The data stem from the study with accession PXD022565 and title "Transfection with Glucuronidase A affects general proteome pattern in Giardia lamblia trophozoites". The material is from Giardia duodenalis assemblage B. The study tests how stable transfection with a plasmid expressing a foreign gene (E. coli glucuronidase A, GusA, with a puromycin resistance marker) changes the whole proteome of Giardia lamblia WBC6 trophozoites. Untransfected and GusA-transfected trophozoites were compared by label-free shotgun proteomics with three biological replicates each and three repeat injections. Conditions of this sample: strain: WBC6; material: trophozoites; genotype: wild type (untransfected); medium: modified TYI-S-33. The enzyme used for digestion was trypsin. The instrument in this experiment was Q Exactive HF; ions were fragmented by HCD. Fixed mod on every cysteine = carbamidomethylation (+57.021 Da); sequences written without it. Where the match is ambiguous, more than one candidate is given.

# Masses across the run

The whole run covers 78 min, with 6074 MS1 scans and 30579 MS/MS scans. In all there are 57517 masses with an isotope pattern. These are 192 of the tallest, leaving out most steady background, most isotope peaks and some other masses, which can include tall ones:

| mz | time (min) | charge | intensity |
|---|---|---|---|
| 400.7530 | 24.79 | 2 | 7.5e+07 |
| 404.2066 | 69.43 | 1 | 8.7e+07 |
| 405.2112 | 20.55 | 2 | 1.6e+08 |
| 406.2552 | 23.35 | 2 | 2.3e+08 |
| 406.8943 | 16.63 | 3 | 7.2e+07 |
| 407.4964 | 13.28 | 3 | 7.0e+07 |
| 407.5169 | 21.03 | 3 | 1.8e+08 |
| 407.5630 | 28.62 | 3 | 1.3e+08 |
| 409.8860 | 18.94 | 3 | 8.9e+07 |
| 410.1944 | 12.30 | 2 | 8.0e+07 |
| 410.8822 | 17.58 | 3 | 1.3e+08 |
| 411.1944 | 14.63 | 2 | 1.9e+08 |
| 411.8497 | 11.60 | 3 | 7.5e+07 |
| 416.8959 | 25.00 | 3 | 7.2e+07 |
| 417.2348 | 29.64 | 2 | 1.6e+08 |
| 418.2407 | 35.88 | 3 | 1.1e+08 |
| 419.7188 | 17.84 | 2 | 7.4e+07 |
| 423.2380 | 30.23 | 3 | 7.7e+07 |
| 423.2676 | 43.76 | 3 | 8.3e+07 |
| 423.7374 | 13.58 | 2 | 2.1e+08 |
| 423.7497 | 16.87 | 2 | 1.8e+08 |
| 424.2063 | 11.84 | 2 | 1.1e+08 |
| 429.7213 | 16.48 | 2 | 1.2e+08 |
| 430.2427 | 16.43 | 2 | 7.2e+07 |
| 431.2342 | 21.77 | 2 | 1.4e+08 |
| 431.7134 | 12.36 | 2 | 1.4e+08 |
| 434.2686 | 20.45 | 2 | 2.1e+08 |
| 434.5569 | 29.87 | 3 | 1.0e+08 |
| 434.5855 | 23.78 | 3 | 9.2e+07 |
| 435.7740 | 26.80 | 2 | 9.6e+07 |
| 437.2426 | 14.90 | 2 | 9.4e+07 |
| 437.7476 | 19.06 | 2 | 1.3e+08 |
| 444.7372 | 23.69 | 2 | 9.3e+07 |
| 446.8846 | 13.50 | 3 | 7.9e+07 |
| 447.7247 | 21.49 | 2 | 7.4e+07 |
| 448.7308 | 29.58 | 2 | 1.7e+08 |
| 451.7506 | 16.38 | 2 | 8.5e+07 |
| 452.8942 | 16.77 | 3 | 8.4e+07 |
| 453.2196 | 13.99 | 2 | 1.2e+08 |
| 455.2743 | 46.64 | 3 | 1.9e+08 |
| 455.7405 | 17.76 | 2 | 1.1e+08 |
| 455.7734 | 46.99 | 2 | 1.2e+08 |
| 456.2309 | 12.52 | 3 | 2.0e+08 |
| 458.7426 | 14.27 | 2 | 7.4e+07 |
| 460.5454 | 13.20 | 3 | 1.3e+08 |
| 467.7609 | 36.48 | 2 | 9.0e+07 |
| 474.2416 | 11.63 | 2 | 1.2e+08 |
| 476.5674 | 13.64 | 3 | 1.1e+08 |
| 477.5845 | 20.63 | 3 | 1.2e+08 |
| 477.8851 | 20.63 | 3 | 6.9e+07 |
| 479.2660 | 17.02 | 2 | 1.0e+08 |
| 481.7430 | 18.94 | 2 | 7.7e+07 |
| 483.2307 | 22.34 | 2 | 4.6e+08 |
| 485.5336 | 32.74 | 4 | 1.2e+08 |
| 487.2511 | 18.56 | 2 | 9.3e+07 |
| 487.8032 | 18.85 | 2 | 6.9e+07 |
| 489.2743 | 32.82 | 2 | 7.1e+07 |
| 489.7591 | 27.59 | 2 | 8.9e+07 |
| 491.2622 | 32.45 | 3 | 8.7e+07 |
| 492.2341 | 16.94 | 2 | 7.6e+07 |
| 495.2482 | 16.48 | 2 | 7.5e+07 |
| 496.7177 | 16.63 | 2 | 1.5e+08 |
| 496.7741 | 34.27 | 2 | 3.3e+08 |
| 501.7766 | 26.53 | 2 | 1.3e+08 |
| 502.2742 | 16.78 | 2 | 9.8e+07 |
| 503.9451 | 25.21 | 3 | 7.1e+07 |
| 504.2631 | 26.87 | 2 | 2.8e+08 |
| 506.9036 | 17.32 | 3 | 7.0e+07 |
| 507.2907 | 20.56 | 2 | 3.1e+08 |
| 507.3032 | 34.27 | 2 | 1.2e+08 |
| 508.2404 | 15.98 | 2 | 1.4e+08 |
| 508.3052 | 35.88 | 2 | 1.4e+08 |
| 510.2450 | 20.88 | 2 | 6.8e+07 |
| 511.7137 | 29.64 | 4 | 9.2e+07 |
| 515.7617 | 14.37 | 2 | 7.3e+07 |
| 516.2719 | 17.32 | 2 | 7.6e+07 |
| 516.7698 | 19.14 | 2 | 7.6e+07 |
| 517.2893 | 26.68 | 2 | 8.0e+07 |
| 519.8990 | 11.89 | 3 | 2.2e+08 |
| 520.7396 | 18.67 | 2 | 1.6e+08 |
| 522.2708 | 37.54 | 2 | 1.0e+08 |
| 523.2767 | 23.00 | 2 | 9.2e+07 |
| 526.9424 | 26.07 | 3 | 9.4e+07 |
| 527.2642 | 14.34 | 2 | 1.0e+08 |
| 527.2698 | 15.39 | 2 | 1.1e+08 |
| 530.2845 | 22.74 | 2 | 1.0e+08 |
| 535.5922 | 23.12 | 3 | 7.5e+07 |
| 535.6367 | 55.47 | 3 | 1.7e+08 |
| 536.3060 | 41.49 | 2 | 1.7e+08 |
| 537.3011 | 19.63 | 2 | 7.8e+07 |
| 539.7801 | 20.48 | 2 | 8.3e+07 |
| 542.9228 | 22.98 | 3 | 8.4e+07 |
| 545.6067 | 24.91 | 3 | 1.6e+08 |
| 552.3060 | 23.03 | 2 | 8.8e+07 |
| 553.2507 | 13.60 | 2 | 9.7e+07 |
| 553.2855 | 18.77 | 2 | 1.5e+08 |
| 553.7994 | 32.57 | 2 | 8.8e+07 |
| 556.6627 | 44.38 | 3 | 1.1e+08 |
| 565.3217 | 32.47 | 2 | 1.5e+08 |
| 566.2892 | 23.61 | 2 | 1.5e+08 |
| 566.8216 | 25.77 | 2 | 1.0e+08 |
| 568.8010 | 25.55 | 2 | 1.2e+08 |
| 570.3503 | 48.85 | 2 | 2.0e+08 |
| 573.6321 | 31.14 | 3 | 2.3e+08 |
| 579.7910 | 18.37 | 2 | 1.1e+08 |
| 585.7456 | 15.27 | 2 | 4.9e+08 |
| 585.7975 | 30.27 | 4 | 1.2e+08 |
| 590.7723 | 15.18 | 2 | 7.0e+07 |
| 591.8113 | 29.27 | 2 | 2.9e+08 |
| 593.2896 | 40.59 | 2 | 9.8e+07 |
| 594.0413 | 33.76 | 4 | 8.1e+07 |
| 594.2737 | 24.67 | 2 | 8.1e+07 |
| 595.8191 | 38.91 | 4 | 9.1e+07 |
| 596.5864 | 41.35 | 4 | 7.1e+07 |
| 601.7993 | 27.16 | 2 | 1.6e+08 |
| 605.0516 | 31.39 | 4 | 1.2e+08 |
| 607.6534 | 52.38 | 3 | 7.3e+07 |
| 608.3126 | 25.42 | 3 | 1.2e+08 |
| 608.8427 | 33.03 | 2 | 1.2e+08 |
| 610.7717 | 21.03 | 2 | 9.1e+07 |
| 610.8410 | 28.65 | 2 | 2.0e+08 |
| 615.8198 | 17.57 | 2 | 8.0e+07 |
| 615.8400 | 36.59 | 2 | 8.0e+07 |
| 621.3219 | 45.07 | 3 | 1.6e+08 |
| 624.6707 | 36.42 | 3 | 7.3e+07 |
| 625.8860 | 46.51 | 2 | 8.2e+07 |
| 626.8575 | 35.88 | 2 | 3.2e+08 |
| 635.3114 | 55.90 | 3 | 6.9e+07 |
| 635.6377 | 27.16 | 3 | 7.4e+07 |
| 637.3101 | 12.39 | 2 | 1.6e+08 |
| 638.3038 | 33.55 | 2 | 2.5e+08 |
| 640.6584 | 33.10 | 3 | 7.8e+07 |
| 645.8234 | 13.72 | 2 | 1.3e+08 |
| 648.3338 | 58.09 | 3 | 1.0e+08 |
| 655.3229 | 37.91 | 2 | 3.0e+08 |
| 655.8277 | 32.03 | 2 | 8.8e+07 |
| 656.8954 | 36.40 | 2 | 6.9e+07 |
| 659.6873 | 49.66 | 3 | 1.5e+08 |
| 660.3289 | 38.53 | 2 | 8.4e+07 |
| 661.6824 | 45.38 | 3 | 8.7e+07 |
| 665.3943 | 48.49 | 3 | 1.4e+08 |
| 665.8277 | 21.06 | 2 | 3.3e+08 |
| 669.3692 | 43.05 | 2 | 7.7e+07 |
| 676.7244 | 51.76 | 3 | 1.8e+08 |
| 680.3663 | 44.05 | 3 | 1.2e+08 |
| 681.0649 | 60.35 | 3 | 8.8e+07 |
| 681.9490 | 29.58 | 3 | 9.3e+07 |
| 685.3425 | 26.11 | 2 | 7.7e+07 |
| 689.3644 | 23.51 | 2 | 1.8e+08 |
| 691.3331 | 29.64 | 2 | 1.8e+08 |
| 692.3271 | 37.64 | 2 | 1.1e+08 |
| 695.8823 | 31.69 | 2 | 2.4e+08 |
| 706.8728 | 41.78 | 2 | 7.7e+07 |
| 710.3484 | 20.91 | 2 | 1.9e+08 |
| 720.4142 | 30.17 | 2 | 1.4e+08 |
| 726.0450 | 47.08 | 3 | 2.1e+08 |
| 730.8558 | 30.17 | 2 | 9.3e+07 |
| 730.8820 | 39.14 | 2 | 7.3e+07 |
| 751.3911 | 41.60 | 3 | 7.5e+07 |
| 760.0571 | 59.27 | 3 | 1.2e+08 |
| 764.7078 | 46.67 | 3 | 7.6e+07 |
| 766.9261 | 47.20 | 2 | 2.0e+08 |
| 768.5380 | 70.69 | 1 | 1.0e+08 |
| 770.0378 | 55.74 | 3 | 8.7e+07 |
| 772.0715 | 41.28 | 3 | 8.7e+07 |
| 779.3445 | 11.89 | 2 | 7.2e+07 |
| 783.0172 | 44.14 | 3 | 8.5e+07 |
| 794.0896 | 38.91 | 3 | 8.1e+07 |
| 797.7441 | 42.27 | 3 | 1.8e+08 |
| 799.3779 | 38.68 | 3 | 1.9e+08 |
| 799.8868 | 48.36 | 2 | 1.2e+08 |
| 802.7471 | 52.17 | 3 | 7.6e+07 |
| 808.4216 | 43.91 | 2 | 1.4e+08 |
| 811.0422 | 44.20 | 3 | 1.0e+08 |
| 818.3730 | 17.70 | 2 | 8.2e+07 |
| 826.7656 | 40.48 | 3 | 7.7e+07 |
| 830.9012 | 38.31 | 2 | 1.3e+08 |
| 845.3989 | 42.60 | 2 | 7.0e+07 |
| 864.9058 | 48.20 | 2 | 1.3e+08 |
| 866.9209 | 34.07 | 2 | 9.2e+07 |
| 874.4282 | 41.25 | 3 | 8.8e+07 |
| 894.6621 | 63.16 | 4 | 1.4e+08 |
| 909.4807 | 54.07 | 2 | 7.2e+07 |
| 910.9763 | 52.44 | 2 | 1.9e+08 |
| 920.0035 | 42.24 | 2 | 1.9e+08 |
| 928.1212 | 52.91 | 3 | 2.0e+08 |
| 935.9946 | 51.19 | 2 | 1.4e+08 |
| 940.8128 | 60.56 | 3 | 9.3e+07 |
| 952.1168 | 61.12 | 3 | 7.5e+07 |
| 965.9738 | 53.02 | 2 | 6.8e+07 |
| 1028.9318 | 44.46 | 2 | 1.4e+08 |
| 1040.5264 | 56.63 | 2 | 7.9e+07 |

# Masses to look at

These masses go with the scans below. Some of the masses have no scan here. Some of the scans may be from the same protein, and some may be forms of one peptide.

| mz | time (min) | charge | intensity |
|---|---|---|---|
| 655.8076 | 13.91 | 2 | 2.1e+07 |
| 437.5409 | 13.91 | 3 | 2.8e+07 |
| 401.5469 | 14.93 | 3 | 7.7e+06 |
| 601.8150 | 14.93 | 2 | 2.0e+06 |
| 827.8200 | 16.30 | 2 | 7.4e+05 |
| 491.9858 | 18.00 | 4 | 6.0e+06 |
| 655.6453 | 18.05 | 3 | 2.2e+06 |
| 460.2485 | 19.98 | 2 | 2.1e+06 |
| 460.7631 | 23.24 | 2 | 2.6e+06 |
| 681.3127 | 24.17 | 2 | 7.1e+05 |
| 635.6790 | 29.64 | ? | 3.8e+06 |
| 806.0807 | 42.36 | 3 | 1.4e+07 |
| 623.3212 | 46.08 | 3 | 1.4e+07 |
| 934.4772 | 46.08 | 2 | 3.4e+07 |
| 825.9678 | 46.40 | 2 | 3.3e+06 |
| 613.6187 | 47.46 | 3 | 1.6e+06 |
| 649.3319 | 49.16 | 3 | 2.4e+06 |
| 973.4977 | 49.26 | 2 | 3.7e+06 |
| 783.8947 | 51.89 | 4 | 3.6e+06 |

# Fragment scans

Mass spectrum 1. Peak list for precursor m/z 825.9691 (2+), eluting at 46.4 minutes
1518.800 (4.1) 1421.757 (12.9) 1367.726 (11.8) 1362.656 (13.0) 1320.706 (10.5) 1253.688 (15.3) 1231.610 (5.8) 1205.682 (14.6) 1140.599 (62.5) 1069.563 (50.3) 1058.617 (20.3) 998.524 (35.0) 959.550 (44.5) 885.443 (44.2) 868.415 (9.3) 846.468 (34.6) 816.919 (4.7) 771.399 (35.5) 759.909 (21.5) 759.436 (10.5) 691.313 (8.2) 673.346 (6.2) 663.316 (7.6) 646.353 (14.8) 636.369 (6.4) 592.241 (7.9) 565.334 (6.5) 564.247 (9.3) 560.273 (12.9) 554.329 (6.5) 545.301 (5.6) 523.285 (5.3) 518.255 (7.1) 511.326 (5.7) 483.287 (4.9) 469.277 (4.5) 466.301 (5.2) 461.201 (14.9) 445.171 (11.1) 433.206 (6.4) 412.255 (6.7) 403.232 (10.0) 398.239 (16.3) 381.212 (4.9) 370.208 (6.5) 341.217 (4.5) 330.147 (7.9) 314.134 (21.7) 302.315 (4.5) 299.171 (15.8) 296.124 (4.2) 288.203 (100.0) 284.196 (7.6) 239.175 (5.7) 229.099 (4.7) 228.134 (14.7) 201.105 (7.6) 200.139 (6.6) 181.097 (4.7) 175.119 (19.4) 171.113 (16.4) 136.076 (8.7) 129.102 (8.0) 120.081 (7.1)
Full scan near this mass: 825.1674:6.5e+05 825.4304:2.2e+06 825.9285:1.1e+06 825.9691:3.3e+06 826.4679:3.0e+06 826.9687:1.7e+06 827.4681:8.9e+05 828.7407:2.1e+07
Sequence: VALNLAAINPEQELR (prob. 90%)
Fragment ions: 171.11 [b(2)] | 175.12 [y(1)] | 200.14 [internal LN-CO] | 228.13 [internal LN] | 284.20 [b(3)] | 288.20 [y(2)] | 299.17 [internal ALN] | 341.22 [internal LNL] | 370.21 [internal NLAA] | 381.21 [b(4)-NH3] | 398.24 [b(4)] | 412.26 [internal ALNL] | 511.33 [b(5)] | 545.30 [y(4)] | 565.33 [b(6)-NH3] | 636.37 [b(7)-NH3] | 771.40 [y(6)] | 868.42 [y(7)-NH3] | 885.44 [y(7)] | 998.52 [y(8)] | 1069.56 [y(9)] | 1140.60 [y(10)] | 1253.69 [y(11)] | 1367.73 [y(12)]

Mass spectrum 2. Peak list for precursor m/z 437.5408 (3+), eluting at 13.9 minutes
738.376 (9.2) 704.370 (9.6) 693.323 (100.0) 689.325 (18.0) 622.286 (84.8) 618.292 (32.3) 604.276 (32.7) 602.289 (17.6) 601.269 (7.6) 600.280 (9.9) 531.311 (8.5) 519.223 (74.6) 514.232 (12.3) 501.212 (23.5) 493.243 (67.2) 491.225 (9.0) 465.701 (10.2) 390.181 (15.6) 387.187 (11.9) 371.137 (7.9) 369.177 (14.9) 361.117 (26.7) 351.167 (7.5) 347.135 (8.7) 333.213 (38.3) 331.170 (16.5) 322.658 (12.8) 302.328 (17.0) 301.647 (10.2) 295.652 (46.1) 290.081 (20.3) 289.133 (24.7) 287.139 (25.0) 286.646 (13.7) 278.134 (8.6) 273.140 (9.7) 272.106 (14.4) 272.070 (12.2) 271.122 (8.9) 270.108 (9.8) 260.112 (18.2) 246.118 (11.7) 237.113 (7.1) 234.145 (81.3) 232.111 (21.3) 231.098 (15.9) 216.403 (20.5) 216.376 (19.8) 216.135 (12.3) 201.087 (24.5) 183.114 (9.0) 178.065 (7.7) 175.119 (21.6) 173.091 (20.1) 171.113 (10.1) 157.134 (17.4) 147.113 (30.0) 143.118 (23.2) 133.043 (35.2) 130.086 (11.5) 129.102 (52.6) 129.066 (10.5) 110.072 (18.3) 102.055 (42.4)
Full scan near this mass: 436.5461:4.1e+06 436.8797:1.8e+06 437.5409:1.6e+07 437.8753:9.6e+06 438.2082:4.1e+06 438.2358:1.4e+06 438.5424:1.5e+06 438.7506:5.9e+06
Sequence: CKTEVAECVSK (prob. 99%)
Fragment ions: 102.06 [Imm-E] | 129.10 [y(1)-H2O] | 130.09 [y(1)-NH3] | 133.04 [a(1)] | 143.12 [internal VA-CO] | 147.11 [y(1)] | 171.11 [internal VA] | 173.09 [internal AE-CO] | 201.09 [internal AE] | 216.14 [y(2)-H2O] | 231.10 [internal TE] | 234.15 [y(2)] | 260.11 [b(4)^2] | 271.12 [b(2)-H2O] | 272.07 [internal EC-H2O] | 272.11 [b(2)-NH3] | 289.13 [b(2)] | 290.08 [internal EC] | 333.21 [y(3)] | 361.12 [internal AEC] | 390.18 [b(3)] | 491.23 [a(4)] | 493.24 [y(4)] | 501.21 [b(4)-H2O] | 519.22 [b(4)] | 600.28 [b(5)-H2O] | 601.27 [b(5)-NH3] | 604.28 [y(5)-H2O] | 618.29 [b(5)] | 622.29 [y(5)] | 689.33 [b(6)] | 693.32 [y(6)]

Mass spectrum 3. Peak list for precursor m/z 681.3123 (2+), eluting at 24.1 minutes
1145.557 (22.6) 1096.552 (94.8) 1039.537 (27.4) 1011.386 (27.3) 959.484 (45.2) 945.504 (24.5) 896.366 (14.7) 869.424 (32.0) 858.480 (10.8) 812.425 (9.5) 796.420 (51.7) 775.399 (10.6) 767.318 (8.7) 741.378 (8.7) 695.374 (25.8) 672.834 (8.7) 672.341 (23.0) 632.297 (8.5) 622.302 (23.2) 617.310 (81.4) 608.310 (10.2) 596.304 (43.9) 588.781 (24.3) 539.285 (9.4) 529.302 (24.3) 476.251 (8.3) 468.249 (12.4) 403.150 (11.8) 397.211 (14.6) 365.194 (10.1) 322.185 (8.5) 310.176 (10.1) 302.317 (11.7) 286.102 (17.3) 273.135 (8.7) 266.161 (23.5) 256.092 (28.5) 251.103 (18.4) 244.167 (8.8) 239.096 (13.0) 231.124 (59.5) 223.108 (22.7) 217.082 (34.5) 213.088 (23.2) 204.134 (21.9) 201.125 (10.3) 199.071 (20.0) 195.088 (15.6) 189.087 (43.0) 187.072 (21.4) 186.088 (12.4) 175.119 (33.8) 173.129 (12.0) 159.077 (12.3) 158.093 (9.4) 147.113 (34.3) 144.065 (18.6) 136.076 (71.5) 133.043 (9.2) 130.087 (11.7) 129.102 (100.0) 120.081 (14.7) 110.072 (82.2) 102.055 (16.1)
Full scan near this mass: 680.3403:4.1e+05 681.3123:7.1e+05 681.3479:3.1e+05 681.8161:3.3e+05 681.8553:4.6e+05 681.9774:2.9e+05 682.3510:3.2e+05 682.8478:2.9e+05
Sequence: DTGEYTVGAASYK (prob. 99%)
Fragment ions: 102.06 [Imm-E] | 129.10 [y(1)-H2O] | 130.09 [y(1)-NH3] | 136.08 [Imm-Y] | 147.11 [y(1)] | 189.09 [a(2)] | 199.07 [b(2)-H2O] | 217.08 [b(2)] | 256.09 [b(3)-H2O] | 310.18 [y(2)] | 397.21 [y(3)] | 403.15 [b(4)] | 468.25 [y(4)] | 539.29 [y(5)] | 596.30 [y(6)] | 695.37 [y(7)] | 796.42 [y(8)] | 959.48 [y(9)] | 1145.56 [y(11)]

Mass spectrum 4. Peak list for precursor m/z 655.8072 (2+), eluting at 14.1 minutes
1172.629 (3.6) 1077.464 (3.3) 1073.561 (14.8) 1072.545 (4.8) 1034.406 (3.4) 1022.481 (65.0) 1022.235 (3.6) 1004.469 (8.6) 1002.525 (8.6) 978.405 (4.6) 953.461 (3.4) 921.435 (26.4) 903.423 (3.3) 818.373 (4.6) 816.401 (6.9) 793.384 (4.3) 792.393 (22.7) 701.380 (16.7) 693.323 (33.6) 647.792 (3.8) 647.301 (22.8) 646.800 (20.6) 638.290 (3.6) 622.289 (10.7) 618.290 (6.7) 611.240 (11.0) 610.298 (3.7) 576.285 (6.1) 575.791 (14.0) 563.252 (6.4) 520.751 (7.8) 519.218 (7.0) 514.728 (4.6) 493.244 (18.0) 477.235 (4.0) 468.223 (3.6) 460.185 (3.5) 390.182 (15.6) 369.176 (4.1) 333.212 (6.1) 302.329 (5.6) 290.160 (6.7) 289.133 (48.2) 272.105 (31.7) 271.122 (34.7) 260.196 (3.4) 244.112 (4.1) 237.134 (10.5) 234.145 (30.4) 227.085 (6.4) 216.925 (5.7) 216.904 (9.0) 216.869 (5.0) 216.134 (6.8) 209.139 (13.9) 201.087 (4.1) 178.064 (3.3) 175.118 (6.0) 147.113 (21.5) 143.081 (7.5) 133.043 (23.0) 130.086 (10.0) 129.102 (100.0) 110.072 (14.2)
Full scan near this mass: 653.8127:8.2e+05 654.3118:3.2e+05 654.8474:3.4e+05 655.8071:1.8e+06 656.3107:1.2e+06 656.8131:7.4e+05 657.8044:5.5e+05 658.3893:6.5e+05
Same neutral mass as scan 2, in a different charge state and at about the same time. Recurring here: scan 2's b(4), b(5), y(1), y(2), y(3), y(4), y(5) and y(6).
Sequence: CKTEVAECVSK (prob. 99%)
Fragment ions: 129.10 [y(1)-H2O] | 130.09 [y(1)-NH3] | 133.04 [a(1)] | 147.11 [y(1)] | 201.09 [internal AE] | 216.13 [y(2)-H2O] | 234.15 [y(2)] | 271.12 [b(2)-H2O] | 272.11 [b(2)-NH3] | 289.13 [b(2)] | 333.21 [y(3)] | 390.18 [b(3)] | 460.19 [internal VAEC] | 493.24 [y(4)] | 519.22 [b(4)] | 575.79 [y(10)^2] | 618.29 [b(5)] | 622.29 [y(5)] | 646.80 [precursor-H2O^2] | 647.30 [precursor-NH3^2] | 693.32 [y(6)] | 792.39 [y(7)] | 818.37 [b(7)] | 903.42 [y(8)-H2O] | 921.44 [y(8)] | 978.41 [b(8)] | 1004.47 [y(9)-H2O] | 1022.48 [y(9)] | 1077.46 [b(9)]

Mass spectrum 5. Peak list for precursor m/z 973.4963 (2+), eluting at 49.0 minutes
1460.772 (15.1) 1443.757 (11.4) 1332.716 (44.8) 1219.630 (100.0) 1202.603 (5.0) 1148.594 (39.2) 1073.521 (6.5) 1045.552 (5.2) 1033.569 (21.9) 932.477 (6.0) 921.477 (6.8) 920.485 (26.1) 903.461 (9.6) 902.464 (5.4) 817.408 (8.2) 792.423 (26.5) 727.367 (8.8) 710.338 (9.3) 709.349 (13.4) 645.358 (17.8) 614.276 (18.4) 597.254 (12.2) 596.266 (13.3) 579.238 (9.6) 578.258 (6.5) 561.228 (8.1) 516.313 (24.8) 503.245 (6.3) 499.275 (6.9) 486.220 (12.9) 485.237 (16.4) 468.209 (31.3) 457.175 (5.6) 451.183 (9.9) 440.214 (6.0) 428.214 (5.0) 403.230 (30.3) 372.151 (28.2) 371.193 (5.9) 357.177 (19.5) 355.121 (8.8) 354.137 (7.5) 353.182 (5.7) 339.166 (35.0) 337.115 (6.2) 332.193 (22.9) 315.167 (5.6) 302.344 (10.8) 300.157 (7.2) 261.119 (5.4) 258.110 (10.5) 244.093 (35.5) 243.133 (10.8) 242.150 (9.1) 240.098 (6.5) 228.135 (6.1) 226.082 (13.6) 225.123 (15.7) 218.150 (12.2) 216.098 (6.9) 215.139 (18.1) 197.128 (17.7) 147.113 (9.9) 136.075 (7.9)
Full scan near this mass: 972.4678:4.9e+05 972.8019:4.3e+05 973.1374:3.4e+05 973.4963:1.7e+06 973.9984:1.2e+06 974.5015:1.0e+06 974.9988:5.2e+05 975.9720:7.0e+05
Sequence: ELNEQIADLQFELANAK (prob. 99%)
Fragment ions: 147.11 [y(1)] | 215.14 [a(2)] | 216.10 [internal NE-CO] | 218.15 [y(2)] | 225.12 [b(2)-H2O] | 226.08 [internal NE-H2O] | 228.14 [internal LN] | 240.10 [internal EQ-H2O] | 242.15 [internal QI] | 243.13 [b(2)] | 244.09 [internal NE] | 258.11 [internal EQ] | 300.16 [internal IAD] | 315.17 [y(3)-NH3] | 332.19 [y(3)] | 339.17 [b(3)-H2O] | 353.18 [internal EQI-H2O] | 357.18 [b(3)] | 371.19 [internal EQI] | 372.15 [internal NEQ] | 403.23 [y(4)] | 428.21 [internal QIAD] | 468.21 [b(4)-H2O] | 485.24 [internal LNEQ] | 486.22 [b(4)] | 516.31 [y(5)] | 596.27 [b(5)-H2O] | 597.25 [b(5)-NH3] | 614.28 [b(5)] | 645.36 [y(6)] | 709.35 [b(6)-H2O] | 710.34 [b(6)-NH3] | 727.37 [b(6)] | 792.42 [y(7)] | 903.46 [y(8)-NH3] | 920.49 [y(8)] | 1033.57 [y(9)] | 1148.59 [y(10)] | 1202.60 [y(11)-NH3] | 1219.63 [y(11)] | 1332.72 [y(12)] | 1443.76 [y(13)-NH3] | 1460.77 [y(13)]

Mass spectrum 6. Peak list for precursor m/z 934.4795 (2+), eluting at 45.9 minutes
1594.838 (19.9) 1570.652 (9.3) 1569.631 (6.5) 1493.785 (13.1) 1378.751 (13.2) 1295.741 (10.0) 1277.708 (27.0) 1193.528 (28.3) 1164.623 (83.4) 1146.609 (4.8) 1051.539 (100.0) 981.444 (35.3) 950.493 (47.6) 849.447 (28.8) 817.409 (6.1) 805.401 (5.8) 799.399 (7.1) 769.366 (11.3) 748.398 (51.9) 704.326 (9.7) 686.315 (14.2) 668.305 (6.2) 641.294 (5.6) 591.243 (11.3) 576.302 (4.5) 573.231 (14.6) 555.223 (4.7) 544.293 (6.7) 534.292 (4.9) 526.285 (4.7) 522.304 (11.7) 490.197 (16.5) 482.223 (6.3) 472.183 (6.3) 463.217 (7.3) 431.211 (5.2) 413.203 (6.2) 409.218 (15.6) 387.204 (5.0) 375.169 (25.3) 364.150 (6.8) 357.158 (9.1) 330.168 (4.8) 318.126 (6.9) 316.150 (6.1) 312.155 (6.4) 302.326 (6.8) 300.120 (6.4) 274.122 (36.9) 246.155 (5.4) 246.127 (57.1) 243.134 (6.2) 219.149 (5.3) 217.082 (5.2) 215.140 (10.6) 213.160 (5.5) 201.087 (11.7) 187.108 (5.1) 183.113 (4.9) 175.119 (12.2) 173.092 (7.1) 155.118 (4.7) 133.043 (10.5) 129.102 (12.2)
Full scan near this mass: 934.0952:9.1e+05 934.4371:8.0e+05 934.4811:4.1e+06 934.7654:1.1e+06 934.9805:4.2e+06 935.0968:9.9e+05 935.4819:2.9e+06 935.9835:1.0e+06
Sequence: CLTDTLLTTTPEIYAR (prob. 99%)
Fragment ions: 133.04 [a(1)] | 175.12 [y(1)] | 215.14 [internal LT] | 217.08 [internal TD] | 243.13 [internal EI] | 246.13 [a(2)] | 246.16 [y(2)] | 274.12 [b(2)] | 312.16 [internal LTD-H2O] | 330.17 [internal LTD] | 357.16 [b(3)-H2O] | 375.17 [b(3)] | 409.22 [y(3)] | 431.21 [internal LTDT] | 472.18 [b(4)-H2O] | 490.20 [b(4)] | 522.30 [y(4)] | 573.23 [b(5)-H2O] | 591.24 [b(5)] | 686.32 [b(6)-H2O] | 704.33 [b(6)] | 748.40 [y(6)] | 799.40 [b(7)-H2O] | 817.41 [b(7)] | 849.45 [y(7)] | 950.49 [y(8)] | 1051.54 [y(9)] | 1146.61 [y(10)-H2O] | 1164.62 [y(10)] | 1277.71 [y(11)] | 1378.75 [y(12)] | 1493.79 [y(13)] | 1594.84 [y(14)]
Probably co-isolated: VFTDVLPDPDLGTCYR, 2+, precursor 934.45. Ions: 463.22 [b(4)] | 769.37 [y(6)] | 981.44 [y(8)] | 1193.53 [y(10)]

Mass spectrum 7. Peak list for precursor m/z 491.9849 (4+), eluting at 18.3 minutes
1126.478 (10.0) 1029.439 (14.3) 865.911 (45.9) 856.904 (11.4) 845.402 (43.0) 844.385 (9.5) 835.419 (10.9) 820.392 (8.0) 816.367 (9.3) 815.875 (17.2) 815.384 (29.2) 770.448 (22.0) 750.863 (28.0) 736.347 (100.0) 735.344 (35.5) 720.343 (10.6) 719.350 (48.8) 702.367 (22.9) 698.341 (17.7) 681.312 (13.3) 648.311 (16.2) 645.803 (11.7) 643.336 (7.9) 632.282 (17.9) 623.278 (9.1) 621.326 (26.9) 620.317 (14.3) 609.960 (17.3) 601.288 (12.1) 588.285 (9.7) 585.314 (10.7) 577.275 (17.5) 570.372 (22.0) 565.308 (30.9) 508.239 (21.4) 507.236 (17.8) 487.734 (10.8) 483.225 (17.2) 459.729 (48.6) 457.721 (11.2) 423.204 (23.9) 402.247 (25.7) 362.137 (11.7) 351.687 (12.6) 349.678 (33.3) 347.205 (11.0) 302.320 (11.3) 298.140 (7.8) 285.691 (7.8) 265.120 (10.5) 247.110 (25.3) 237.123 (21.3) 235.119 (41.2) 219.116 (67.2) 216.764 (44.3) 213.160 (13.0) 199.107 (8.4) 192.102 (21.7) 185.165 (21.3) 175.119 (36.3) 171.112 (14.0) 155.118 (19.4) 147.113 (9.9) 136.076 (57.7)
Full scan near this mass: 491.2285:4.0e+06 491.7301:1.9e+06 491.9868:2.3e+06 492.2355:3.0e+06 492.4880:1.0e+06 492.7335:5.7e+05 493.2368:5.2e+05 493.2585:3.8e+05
Sequence: HPTESEDRPVDHYNLR (prob. 99%)
Fragment ions: 136.08 [Imm-Y] | 175.12 [y(1)] | 235.12 [b(2)] | 351.69 [y(5)^2] | 402.25 [y(3)] | 457.72 [y(15)^4] | 487.73 [precursor-NH3^4] | 565.31 [y(4)] | 585.31 [y(9)^2] | 609.96 [y(15)^3] | 623.28 [b(11)-H2O^2] | 632.28 [b(11)^2] | 698.34 [y(11)-H2O^2] | 702.37 [y(5)] | 750.86 [y(12)^2] | 815.38 [y(13)^2] | 856.90 [y(14)-H2O^2] | 865.91 [y(14)^2]
Probably co-isolated: M(ox)VDICTAR, 2+, precursor 491.23. Ions: 247.11 [b(2)] | 347.21 [y(3)] | 362.14 [b(3)] | 507.24 [y(4)] | 620.32 [y(5)] | 735.34 [y(6)]

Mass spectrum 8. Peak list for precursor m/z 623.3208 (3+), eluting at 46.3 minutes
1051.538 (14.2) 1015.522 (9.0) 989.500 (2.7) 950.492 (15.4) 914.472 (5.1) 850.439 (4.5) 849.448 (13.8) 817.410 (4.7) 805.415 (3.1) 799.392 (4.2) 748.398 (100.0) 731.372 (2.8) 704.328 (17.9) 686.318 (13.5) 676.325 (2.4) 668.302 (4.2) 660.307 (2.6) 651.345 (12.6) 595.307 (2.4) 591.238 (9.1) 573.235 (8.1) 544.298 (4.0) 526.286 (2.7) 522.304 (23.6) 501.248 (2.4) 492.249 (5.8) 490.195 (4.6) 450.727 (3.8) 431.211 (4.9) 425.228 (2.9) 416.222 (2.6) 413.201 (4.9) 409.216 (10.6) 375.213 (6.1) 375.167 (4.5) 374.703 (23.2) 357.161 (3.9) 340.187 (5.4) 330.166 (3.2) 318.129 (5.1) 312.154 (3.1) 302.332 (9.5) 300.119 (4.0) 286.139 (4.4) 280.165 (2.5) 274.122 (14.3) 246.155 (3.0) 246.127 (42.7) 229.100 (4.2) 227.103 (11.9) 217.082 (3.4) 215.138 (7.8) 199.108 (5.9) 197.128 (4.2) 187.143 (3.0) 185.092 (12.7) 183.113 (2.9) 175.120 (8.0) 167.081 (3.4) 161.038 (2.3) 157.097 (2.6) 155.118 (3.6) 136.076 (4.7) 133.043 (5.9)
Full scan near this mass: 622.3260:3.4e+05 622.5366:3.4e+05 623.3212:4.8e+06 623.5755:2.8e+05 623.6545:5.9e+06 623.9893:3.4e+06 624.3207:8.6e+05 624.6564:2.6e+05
The same neutral mass as scan 6, in a different charge state and at about the same time. The peaks in common include that scan's y(1), y(2), y(3), y(4), y(6), y(7), y(8) and y(9).
Sequence: CLTDTLLTTTPEIYAR (prob. 99%)
Fragment ions: 133.04 [a(1)] | 136.08 [Imm-Y] | 175.12 [y(1)] | 187.14 [internal LT-CO] | 197.13 [internal LT-H2O] | 199.11 [internal TP] | 215.14 [internal LT] | 217.08 [internal TD] | 227.10 [internal PE] | 246.13 [a(2)] | 246.16 [y(2)] | 274.12 [b(2)] | 300.12 [internal TDT-H2O] | 312.15 [internal LTD-H2O] | 318.13 [internal TDT] | 330.17 [internal LTD] | 340.19 [internal PEI] | 357.16 [b(3)-H2O] | 374.70 [y(6)^2] | 375.17 [b(3)] | 409.22 [y(3)] | 416.22 [y(7)-H2O^2] | 425.23 [y(7)^2] | 431.21 [internal LTDT] | 490.20 [b(4)] | 522.30 [y(4)] | 573.24 [b(5)-H2O] | 591.24 [b(5)] | 651.35 [y(5)] | 686.32 [b(6)-H2O] | 704.33 [b(6)] | 731.37 [y(6)-NH3] | 748.40 [y(6)] | 799.39 [b(7)-H2O] | 817.41 [b(7)] | 849.45 [y(7)] | 950.49 [y(8)] | 1051.54 [y(9)]

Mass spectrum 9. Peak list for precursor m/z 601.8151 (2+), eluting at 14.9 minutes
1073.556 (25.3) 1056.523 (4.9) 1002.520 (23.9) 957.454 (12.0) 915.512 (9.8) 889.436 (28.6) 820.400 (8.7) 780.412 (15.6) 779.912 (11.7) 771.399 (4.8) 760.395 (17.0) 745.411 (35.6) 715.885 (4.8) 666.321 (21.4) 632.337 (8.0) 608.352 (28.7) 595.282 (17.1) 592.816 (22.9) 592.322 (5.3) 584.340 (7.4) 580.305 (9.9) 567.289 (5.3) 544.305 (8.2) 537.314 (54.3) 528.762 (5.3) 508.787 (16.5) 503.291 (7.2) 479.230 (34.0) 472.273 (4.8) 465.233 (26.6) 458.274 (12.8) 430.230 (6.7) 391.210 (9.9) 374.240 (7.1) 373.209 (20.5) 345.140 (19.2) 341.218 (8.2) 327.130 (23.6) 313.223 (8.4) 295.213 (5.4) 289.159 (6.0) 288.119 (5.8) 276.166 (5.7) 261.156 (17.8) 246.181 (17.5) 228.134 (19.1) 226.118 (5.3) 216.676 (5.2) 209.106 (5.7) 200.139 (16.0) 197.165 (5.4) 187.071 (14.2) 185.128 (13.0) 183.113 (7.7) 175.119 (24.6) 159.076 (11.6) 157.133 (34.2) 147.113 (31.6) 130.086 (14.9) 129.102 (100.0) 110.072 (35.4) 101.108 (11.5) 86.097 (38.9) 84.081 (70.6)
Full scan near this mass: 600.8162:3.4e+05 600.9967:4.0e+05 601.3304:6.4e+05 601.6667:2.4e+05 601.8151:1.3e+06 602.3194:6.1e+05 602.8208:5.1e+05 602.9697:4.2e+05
Sequence: DATGIHAPGHVK (prob. 99%)
Fragment ions: 84.08 [Imm-K-NH3] | 86.10 [Imm-L/I] | 101.11 [Imm-K] | 110.07 [Imm-H] | 129.10 [y(1)-H2O] | 130.09 [y(1)-NH3] | 147.11 [y(1)] | 159.08 [a(2)] | 187.07 [b(2)] | 226.12 [internal APG] | 246.18 [y(2)] | 288.12 [b(3)] | 327.13 [b(4)-H2O] | 345.14 [b(4)] | 373.21 [y(7)^2] | 391.21 [internal PGHV] | 479.23 [b(10)^2] | 508.79 [y(10)^2] | 528.76 [b(11)^2] | 537.31 [y(5)] | 544.31 [y(11)^2] | 567.29 [a(6)] | 592.82 [precursor-H2O^2] | 595.28 [b(6)] | 608.35 [y(6)] | 666.32 [b(7)] | 745.41 [y(7)] | 820.40 [b(9)] | 915.51 [y(9)] | 957.45 [b(10)] | 1056.52 [b(11)]

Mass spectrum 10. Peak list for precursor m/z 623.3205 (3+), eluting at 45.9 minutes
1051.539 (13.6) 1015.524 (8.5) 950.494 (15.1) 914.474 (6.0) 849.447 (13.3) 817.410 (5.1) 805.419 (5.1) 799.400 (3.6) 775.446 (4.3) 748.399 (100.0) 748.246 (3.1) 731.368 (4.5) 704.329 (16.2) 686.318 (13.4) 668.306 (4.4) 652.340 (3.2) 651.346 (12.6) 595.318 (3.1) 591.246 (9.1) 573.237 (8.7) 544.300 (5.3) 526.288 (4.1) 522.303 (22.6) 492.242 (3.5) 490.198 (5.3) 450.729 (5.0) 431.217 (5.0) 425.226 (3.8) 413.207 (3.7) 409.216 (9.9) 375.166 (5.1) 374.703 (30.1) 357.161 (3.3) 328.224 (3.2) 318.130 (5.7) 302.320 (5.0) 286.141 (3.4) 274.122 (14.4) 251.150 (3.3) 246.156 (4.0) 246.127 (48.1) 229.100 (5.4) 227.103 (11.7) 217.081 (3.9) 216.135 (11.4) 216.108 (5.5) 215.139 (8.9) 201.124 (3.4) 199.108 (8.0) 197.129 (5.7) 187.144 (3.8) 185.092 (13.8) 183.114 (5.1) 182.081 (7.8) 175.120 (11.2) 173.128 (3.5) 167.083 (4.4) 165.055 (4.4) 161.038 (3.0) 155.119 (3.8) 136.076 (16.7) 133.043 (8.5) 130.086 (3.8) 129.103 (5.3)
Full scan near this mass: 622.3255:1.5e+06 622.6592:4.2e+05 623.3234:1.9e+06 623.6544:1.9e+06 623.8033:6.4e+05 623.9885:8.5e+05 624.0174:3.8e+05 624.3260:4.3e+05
The same precursor as scan 8 and at about the same time. Recurring here: that scan's y(4), y(5), y(6), y(6)^2, y(7), y(7)^2, y(8) and y(9).
Sequence: CLTDTLLTTTPEIYAR (prob. 99%)
Fragment ions: 133.04 [a(1)] | 136.08 [Imm-Y] | 175.12 [y(1)] | 187.14 [internal LT-CO] | 197.13 [internal LT-H2O] | 199.11 [internal TP] | 215.14 [internal LT] | 217.08 [internal TD] | 227.10 [internal PE] | 246.13 [a(2)] | 246.16 [y(2)] | 274.12 [b(2)] | 318.13 [internal TDT] | 328.22 [internal TLL] | 357.16 [b(3)-H2O] | 374.70 [y(6)^2] | 375.17 [b(3)] | 409.22 [y(3)] | 425.23 [y(7)^2] | 431.22 [internal LTDT] | 490.20 [b(4)] | 522.30 [y(4)] | 573.24 [b(5)-H2O] | 591.25 [b(5)] | 651.35 [y(5)] | 686.32 [b(6)-H2O] | 704.33 [b(6)] | 731.37 [y(6)-NH3] | 748.40 [y(6)] | 799.40 [b(7)-H2O] | 817.41 [b(7)] | 849.45 [y(7)] | 950.49 [y(8)] | 1051.54 [y(9)]

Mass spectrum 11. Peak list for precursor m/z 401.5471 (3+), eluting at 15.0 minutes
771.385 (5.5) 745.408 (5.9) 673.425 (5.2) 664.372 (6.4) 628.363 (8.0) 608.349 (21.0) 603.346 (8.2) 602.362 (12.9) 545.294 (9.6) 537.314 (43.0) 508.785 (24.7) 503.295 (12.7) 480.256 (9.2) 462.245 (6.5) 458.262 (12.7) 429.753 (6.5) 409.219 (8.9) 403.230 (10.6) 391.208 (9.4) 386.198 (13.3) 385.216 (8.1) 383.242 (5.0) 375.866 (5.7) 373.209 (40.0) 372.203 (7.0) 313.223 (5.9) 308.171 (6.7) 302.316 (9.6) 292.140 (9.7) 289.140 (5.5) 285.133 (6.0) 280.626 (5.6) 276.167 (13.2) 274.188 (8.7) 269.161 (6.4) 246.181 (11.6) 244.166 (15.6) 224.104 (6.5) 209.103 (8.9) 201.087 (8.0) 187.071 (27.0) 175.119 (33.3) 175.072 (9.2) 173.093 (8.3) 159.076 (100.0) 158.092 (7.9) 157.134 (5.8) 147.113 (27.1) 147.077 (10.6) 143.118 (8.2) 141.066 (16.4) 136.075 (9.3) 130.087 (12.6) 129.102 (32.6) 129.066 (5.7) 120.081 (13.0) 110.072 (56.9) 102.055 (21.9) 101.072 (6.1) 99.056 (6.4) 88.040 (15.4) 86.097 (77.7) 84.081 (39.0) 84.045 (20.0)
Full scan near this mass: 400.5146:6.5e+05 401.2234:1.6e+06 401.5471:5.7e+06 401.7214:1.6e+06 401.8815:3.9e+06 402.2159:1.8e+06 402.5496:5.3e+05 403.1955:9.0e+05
The same neutral mass as scan 9, in a different charge state and at about the same time. Recurring here: that scan's b(2), y(1), y(2), y(5), y(6), y(7), y(7)^2 and y(10)^2.
Sequence: DATGIHAPGHVK (prob. 99%)
Fragment ions: 84.08 [Imm-K-NH3] | 86.10 [Imm-L/I] | 88.04 [a(1)] | 110.07 [Imm-H] | 129.10 [y(1)-H2O] | 130.09 [y(1)-NH3] | 147.11 [y(1)] | 159.08 [a(2)] | 173.09 [internal AT] | 187.07 [b(2)] | 209.10 [internal HA] | 246.18 [y(2)] | 269.16 [y(5)^2] | 289.14 [b(6)-H2O^2] | 292.14 [internal PGH] | 308.17 [internal GIH] | 373.21 [y(7)^2] | 383.24 [y(3)] | 391.21 [internal PGHV] | 409.22 [internal TGIH] | 429.75 [y(8)^2] | 458.26 [y(9)^2] | 508.79 [y(10)^2] | 537.31 [y(5)] | 608.35 [y(6)] | 745.41 [y(7)]

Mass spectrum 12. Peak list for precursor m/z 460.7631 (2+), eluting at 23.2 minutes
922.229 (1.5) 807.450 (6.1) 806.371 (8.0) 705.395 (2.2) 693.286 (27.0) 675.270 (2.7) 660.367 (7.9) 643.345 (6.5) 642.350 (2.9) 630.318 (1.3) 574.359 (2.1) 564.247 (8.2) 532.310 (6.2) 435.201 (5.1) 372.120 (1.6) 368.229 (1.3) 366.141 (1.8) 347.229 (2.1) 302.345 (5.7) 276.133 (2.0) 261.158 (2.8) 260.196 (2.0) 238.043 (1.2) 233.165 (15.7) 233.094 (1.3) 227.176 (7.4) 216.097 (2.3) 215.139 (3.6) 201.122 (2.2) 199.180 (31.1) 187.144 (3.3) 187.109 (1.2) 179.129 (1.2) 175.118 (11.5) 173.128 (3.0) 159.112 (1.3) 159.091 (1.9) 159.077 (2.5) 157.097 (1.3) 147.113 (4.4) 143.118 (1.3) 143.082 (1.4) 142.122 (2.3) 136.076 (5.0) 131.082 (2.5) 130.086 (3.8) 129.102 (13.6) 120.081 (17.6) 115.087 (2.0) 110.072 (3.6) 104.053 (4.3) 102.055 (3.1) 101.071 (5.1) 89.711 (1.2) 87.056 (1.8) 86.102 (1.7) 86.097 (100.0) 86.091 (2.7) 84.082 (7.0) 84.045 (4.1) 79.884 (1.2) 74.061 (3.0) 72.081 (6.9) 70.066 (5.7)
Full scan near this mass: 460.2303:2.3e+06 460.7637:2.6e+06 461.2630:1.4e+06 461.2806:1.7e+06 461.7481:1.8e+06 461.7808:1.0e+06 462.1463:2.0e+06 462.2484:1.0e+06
Sequence: IFQANSLK (prob. 99%)
Fragment ions: 84.05 [Imm-Q-NH3] | 84.08 [Imm-K-NH3] | 86.10 [Imm-L/I] | 87.06 [Imm-N] | 101.07 [Imm-Q] | 120.08 [Imm-F] | 129.10 [y(1)-H2O] | 130.09 [y(1)-NH3] | 147.11 [y(1)] | 173.13 [internal SL-CO] | 201.12 [internal SL] | 233.17 [a(2)] | 260.20 [y(2)] | 261.16 [b(2)] | 276.13 [internal FQ] | 347.23 [y(3)] | 532.31 [y(5)] | 642.35 [y(6)-H2O] | 643.35 [y(6)-NH3] | 660.37 [y(6)]
Probably co-isolated: LLEEMER, 2+, precursor 460.23. Ions: 175.12 [y(1)] | 227.18 [b(2)] | 435.20 [y(3)] | 564.25 [y(4)] | 693.29 [y(5)] | 806.37 [y(6)]

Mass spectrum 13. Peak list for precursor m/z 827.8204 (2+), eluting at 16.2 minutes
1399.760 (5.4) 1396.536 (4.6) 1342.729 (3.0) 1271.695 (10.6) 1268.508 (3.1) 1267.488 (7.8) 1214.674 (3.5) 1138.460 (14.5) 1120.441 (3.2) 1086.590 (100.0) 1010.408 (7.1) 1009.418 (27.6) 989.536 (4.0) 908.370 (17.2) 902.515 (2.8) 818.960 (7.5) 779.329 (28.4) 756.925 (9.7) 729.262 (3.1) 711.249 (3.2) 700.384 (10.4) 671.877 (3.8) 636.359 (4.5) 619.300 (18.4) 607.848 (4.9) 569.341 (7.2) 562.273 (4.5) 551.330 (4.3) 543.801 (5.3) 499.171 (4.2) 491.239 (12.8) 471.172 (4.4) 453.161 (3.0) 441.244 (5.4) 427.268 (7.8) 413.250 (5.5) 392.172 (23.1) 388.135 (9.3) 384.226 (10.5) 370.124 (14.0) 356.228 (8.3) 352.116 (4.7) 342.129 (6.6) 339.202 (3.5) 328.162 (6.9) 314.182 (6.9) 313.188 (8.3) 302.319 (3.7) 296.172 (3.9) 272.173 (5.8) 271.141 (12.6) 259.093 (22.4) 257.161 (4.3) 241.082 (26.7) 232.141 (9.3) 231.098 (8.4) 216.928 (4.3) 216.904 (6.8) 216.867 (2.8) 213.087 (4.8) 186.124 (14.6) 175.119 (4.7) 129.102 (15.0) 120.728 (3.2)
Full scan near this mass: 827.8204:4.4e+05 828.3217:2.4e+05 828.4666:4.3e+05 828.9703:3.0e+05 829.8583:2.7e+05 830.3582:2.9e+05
Sequence: EEEEETECGAVCGR (prob. 99%)
Fragment ions: 175.12 [y(1)] | 231.10 [a(2)] | 232.14 [y(2)] | 241.08 [b(2)-H2O] | 259.09 [b(2)] | 370.12 [b(3)-H2O] | 388.14 [b(3)] | 392.17 [y(3)] | 491.24 [y(4)] | 499.17 [b(4)-H2O] | 562.27 [y(5)] | 619.30 [y(6)] | 729.26 [b(6)-H2O] | 779.33 [y(7)] | 908.37 [y(8)] | 1009.42 [y(9)] | 1120.44 [y(10)-H2O] | 1138.46 [y(10)] | 1396.54 [y(12)]
Probably co-isolated: AAIGAGKPSGSISTGKPR, 2+, precursor 827.96. Ions: 272.17 [y(2)] | 313.19 [b(4)] | 384.23 [b(5)] | 441.24 [b(6)] | 569.34 [b(7)] | 989.54 [y(10)] | 1086.59 [y(11)] | 1399.76 [y(15)]

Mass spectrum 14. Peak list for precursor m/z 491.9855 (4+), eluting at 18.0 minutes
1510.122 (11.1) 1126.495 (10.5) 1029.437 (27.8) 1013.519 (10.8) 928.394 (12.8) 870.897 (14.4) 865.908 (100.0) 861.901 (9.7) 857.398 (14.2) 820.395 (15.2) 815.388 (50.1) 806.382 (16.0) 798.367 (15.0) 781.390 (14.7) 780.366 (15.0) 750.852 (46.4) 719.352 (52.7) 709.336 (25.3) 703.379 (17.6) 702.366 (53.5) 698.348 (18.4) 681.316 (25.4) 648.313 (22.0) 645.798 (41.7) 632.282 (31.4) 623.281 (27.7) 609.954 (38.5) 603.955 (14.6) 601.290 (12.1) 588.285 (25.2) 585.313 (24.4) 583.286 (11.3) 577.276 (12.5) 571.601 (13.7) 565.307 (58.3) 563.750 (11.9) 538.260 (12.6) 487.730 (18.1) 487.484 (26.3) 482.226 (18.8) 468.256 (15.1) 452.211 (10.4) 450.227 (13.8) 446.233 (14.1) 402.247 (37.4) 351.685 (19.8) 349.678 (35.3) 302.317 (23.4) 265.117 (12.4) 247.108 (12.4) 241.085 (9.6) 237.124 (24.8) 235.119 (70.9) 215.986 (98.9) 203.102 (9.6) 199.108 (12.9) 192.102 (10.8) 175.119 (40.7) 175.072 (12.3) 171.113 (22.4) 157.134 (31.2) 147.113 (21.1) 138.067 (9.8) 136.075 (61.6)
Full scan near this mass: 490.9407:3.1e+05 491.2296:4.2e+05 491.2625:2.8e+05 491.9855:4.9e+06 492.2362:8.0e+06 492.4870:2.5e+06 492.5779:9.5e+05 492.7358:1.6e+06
Same precursor as scan 7 and at about the same time. Recurring here: scan 7's y(4), y(5), y(5)^2, y(9)^2, y(12)^2, y(13)^2, y(14)^2 and y(15)^3.
Sequence: HPTESEDRPVDHYNLR (prob. 99%)
Fragment ions: 136.08 [Imm-Y] | 171.11 [internal PT-CO] | 175.12 [y(1)] | 199.11 [internal PT] | 235.12 [b(2)] | 351.69 [y(5)^2] | 402.25 [y(3)] | 450.23 [y(7)-NH3^2] | 468.26 [internal DRPV] | 487.48 [precursor-H2O^4] | 487.73 [precursor-NH3^4] | 565.31 [y(4)] | 585.31 [y(9)^2] | 609.95 [y(15)^3] | 623.28 [b(11)-H2O^2] | 632.28 [b(11)^2] | 698.35 [y(11)-H2O^2] | 702.37 [y(5)] | 750.85 [y(12)^2] | 806.38 [y(13)-H2O^2] | 815.39 [y(13)^2] | 857.40 [y(14)-NH3^2] | 865.91 [y(14)^2] | 1013.52 [y(8)]
Probably co-isolated: YTAAMEAAR, 2+, precursor 492.23. Ions: 265.12 [b(2)] | 446.23 [y(4)] | 577.28 [y(5)] | 648.31 [y(6)] | 719.35 [y(7)] | 820.40 [y(8)]

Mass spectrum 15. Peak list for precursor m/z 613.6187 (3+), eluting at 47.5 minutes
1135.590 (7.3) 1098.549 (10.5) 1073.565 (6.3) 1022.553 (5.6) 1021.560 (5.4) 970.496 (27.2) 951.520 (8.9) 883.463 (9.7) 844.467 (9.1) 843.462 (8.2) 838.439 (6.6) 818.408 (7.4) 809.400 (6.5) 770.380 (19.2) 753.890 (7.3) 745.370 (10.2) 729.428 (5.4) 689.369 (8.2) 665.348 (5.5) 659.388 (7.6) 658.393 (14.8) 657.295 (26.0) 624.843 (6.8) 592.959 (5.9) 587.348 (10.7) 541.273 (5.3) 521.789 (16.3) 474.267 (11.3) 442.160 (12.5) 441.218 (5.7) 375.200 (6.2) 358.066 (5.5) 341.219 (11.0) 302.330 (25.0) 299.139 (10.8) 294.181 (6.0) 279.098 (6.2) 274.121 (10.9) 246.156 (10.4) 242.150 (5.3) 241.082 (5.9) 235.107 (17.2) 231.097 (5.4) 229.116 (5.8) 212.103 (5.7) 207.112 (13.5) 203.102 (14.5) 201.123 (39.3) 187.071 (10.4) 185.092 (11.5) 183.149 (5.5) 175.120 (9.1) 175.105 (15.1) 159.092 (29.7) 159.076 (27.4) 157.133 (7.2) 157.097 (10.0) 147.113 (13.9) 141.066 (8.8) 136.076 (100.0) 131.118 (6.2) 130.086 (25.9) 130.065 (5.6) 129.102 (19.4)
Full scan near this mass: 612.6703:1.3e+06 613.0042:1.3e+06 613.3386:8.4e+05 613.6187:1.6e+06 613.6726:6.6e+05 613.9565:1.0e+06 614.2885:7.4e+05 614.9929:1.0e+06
Sequence: DAYYDLQSLLSEHER (prob. 90%)
Fragment ions: 136.08 [Imm-Y] | 159.08 [a(2)] | 175.12 [y(1)] | 187.07 [b(2)] | 441.22 [y(3)] | 442.16 [internal YYD] | 541.27 [y(9)-NH3^2] | 657.30 [y(5)] | 745.37 [y(12)^2] | 770.38 [y(6)] | 883.46 [y(7)] | 970.50 [y(8)] | 1098.55 [y(9)]

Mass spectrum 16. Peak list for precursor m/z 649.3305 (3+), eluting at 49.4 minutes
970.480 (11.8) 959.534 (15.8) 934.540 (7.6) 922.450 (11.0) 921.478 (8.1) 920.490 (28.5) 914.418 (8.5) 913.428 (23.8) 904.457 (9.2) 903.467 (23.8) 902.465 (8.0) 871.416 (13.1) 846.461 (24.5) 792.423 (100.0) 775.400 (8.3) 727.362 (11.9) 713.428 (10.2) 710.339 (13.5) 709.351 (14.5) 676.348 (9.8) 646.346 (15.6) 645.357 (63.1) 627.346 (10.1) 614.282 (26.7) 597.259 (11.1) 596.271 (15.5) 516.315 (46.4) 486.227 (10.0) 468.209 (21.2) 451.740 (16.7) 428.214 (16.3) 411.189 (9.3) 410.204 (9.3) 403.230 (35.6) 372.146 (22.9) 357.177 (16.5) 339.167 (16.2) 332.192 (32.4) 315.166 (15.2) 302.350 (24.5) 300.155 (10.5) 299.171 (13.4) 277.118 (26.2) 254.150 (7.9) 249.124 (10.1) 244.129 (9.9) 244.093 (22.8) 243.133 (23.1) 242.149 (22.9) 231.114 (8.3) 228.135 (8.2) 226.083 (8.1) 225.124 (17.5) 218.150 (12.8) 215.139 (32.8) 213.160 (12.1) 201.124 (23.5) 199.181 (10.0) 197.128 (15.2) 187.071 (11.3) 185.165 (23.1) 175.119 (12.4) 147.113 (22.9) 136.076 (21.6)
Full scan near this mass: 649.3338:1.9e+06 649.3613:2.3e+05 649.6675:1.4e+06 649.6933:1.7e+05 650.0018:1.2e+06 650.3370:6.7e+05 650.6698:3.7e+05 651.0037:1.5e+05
Same neutral mass as scan 5, at another charge and at about the same time. Recurring here: scan 5's y(1), y(2), y(3), y(4), y(5), y(6), y(7) and y(8).
Sequence: ELNEQIADLQFELANAK (prob. 90%)
Fragment ions: 147.11 [y(1)] | 187.07 [internal AD] | 201.12 [y(2)-NH3] | 215.14 [a(2)] | 218.15 [y(2)] | 225.12 [b(2)-H2O] | 226.08 [internal NE-H2O] | 228.14 [internal LN] | 242.15 [internal QI] | 243.13 [b(2)] | 244.09 [internal NE] | 249.12 [internal FE-CO] | 277.12 [internal FE] | 299.17 [internal LAN] | 300.16 [internal IAD] | 315.17 [y(3)-NH3] | 332.19 [y(3)] | 339.17 [b(3)-H2O] | 357.18 [b(3)] | 403.23 [y(4)] | 428.21 [internal QIAD] | 451.74 [y(8)-H2O^2] | 468.21 [b(4)-H2O] | 516.32 [y(5)] | 596.27 [b(5)-H2O] | 597.26 [b(5)-NH3] | 614.28 [b(5)] | 627.35 [y(6)-H2O] | 645.36 [y(6)] | 709.35 [b(6)-H2O] | 710.34 [b(6)-NH3] | 727.36 [b(6)] | 775.40 [y(7)-NH3] | 792.42 [y(7)] | 902.47 [y(8)-H2O] | 903.47 [y(8)-NH3] | 913.43 [b(8)] | 920.49 [y(8)]

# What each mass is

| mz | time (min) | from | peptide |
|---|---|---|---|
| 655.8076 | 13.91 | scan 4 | CKTEVAECVSK |
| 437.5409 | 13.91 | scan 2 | CKTEVAECVSK |
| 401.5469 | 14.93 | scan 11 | DATGIHAPGHVK |
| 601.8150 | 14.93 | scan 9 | DATGIHAPGHVK |
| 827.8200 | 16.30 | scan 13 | EEEEETECGAVCGR |
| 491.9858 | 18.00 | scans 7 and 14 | HPTESEDRPVDHYNLR |
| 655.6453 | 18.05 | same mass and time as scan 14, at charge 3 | HPTESEDRPVDHYNLR |
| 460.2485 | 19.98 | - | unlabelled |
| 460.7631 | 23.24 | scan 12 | IFQANSLK |
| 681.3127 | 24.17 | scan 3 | DTGEYTVGAASYK |
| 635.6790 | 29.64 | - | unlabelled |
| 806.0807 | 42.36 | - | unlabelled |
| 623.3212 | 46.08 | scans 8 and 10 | CLTDTLLTTTPEIYAR |
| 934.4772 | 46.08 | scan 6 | CLTDTLLTTTPEIYAR |
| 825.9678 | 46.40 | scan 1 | VALNLAAINPEQELR |
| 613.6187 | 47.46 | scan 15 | DAYYDLQSLLSEHER |
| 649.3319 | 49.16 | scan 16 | ELNEQIADLQFELANAK |
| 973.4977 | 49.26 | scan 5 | ELNEQIADLQFELANAK |
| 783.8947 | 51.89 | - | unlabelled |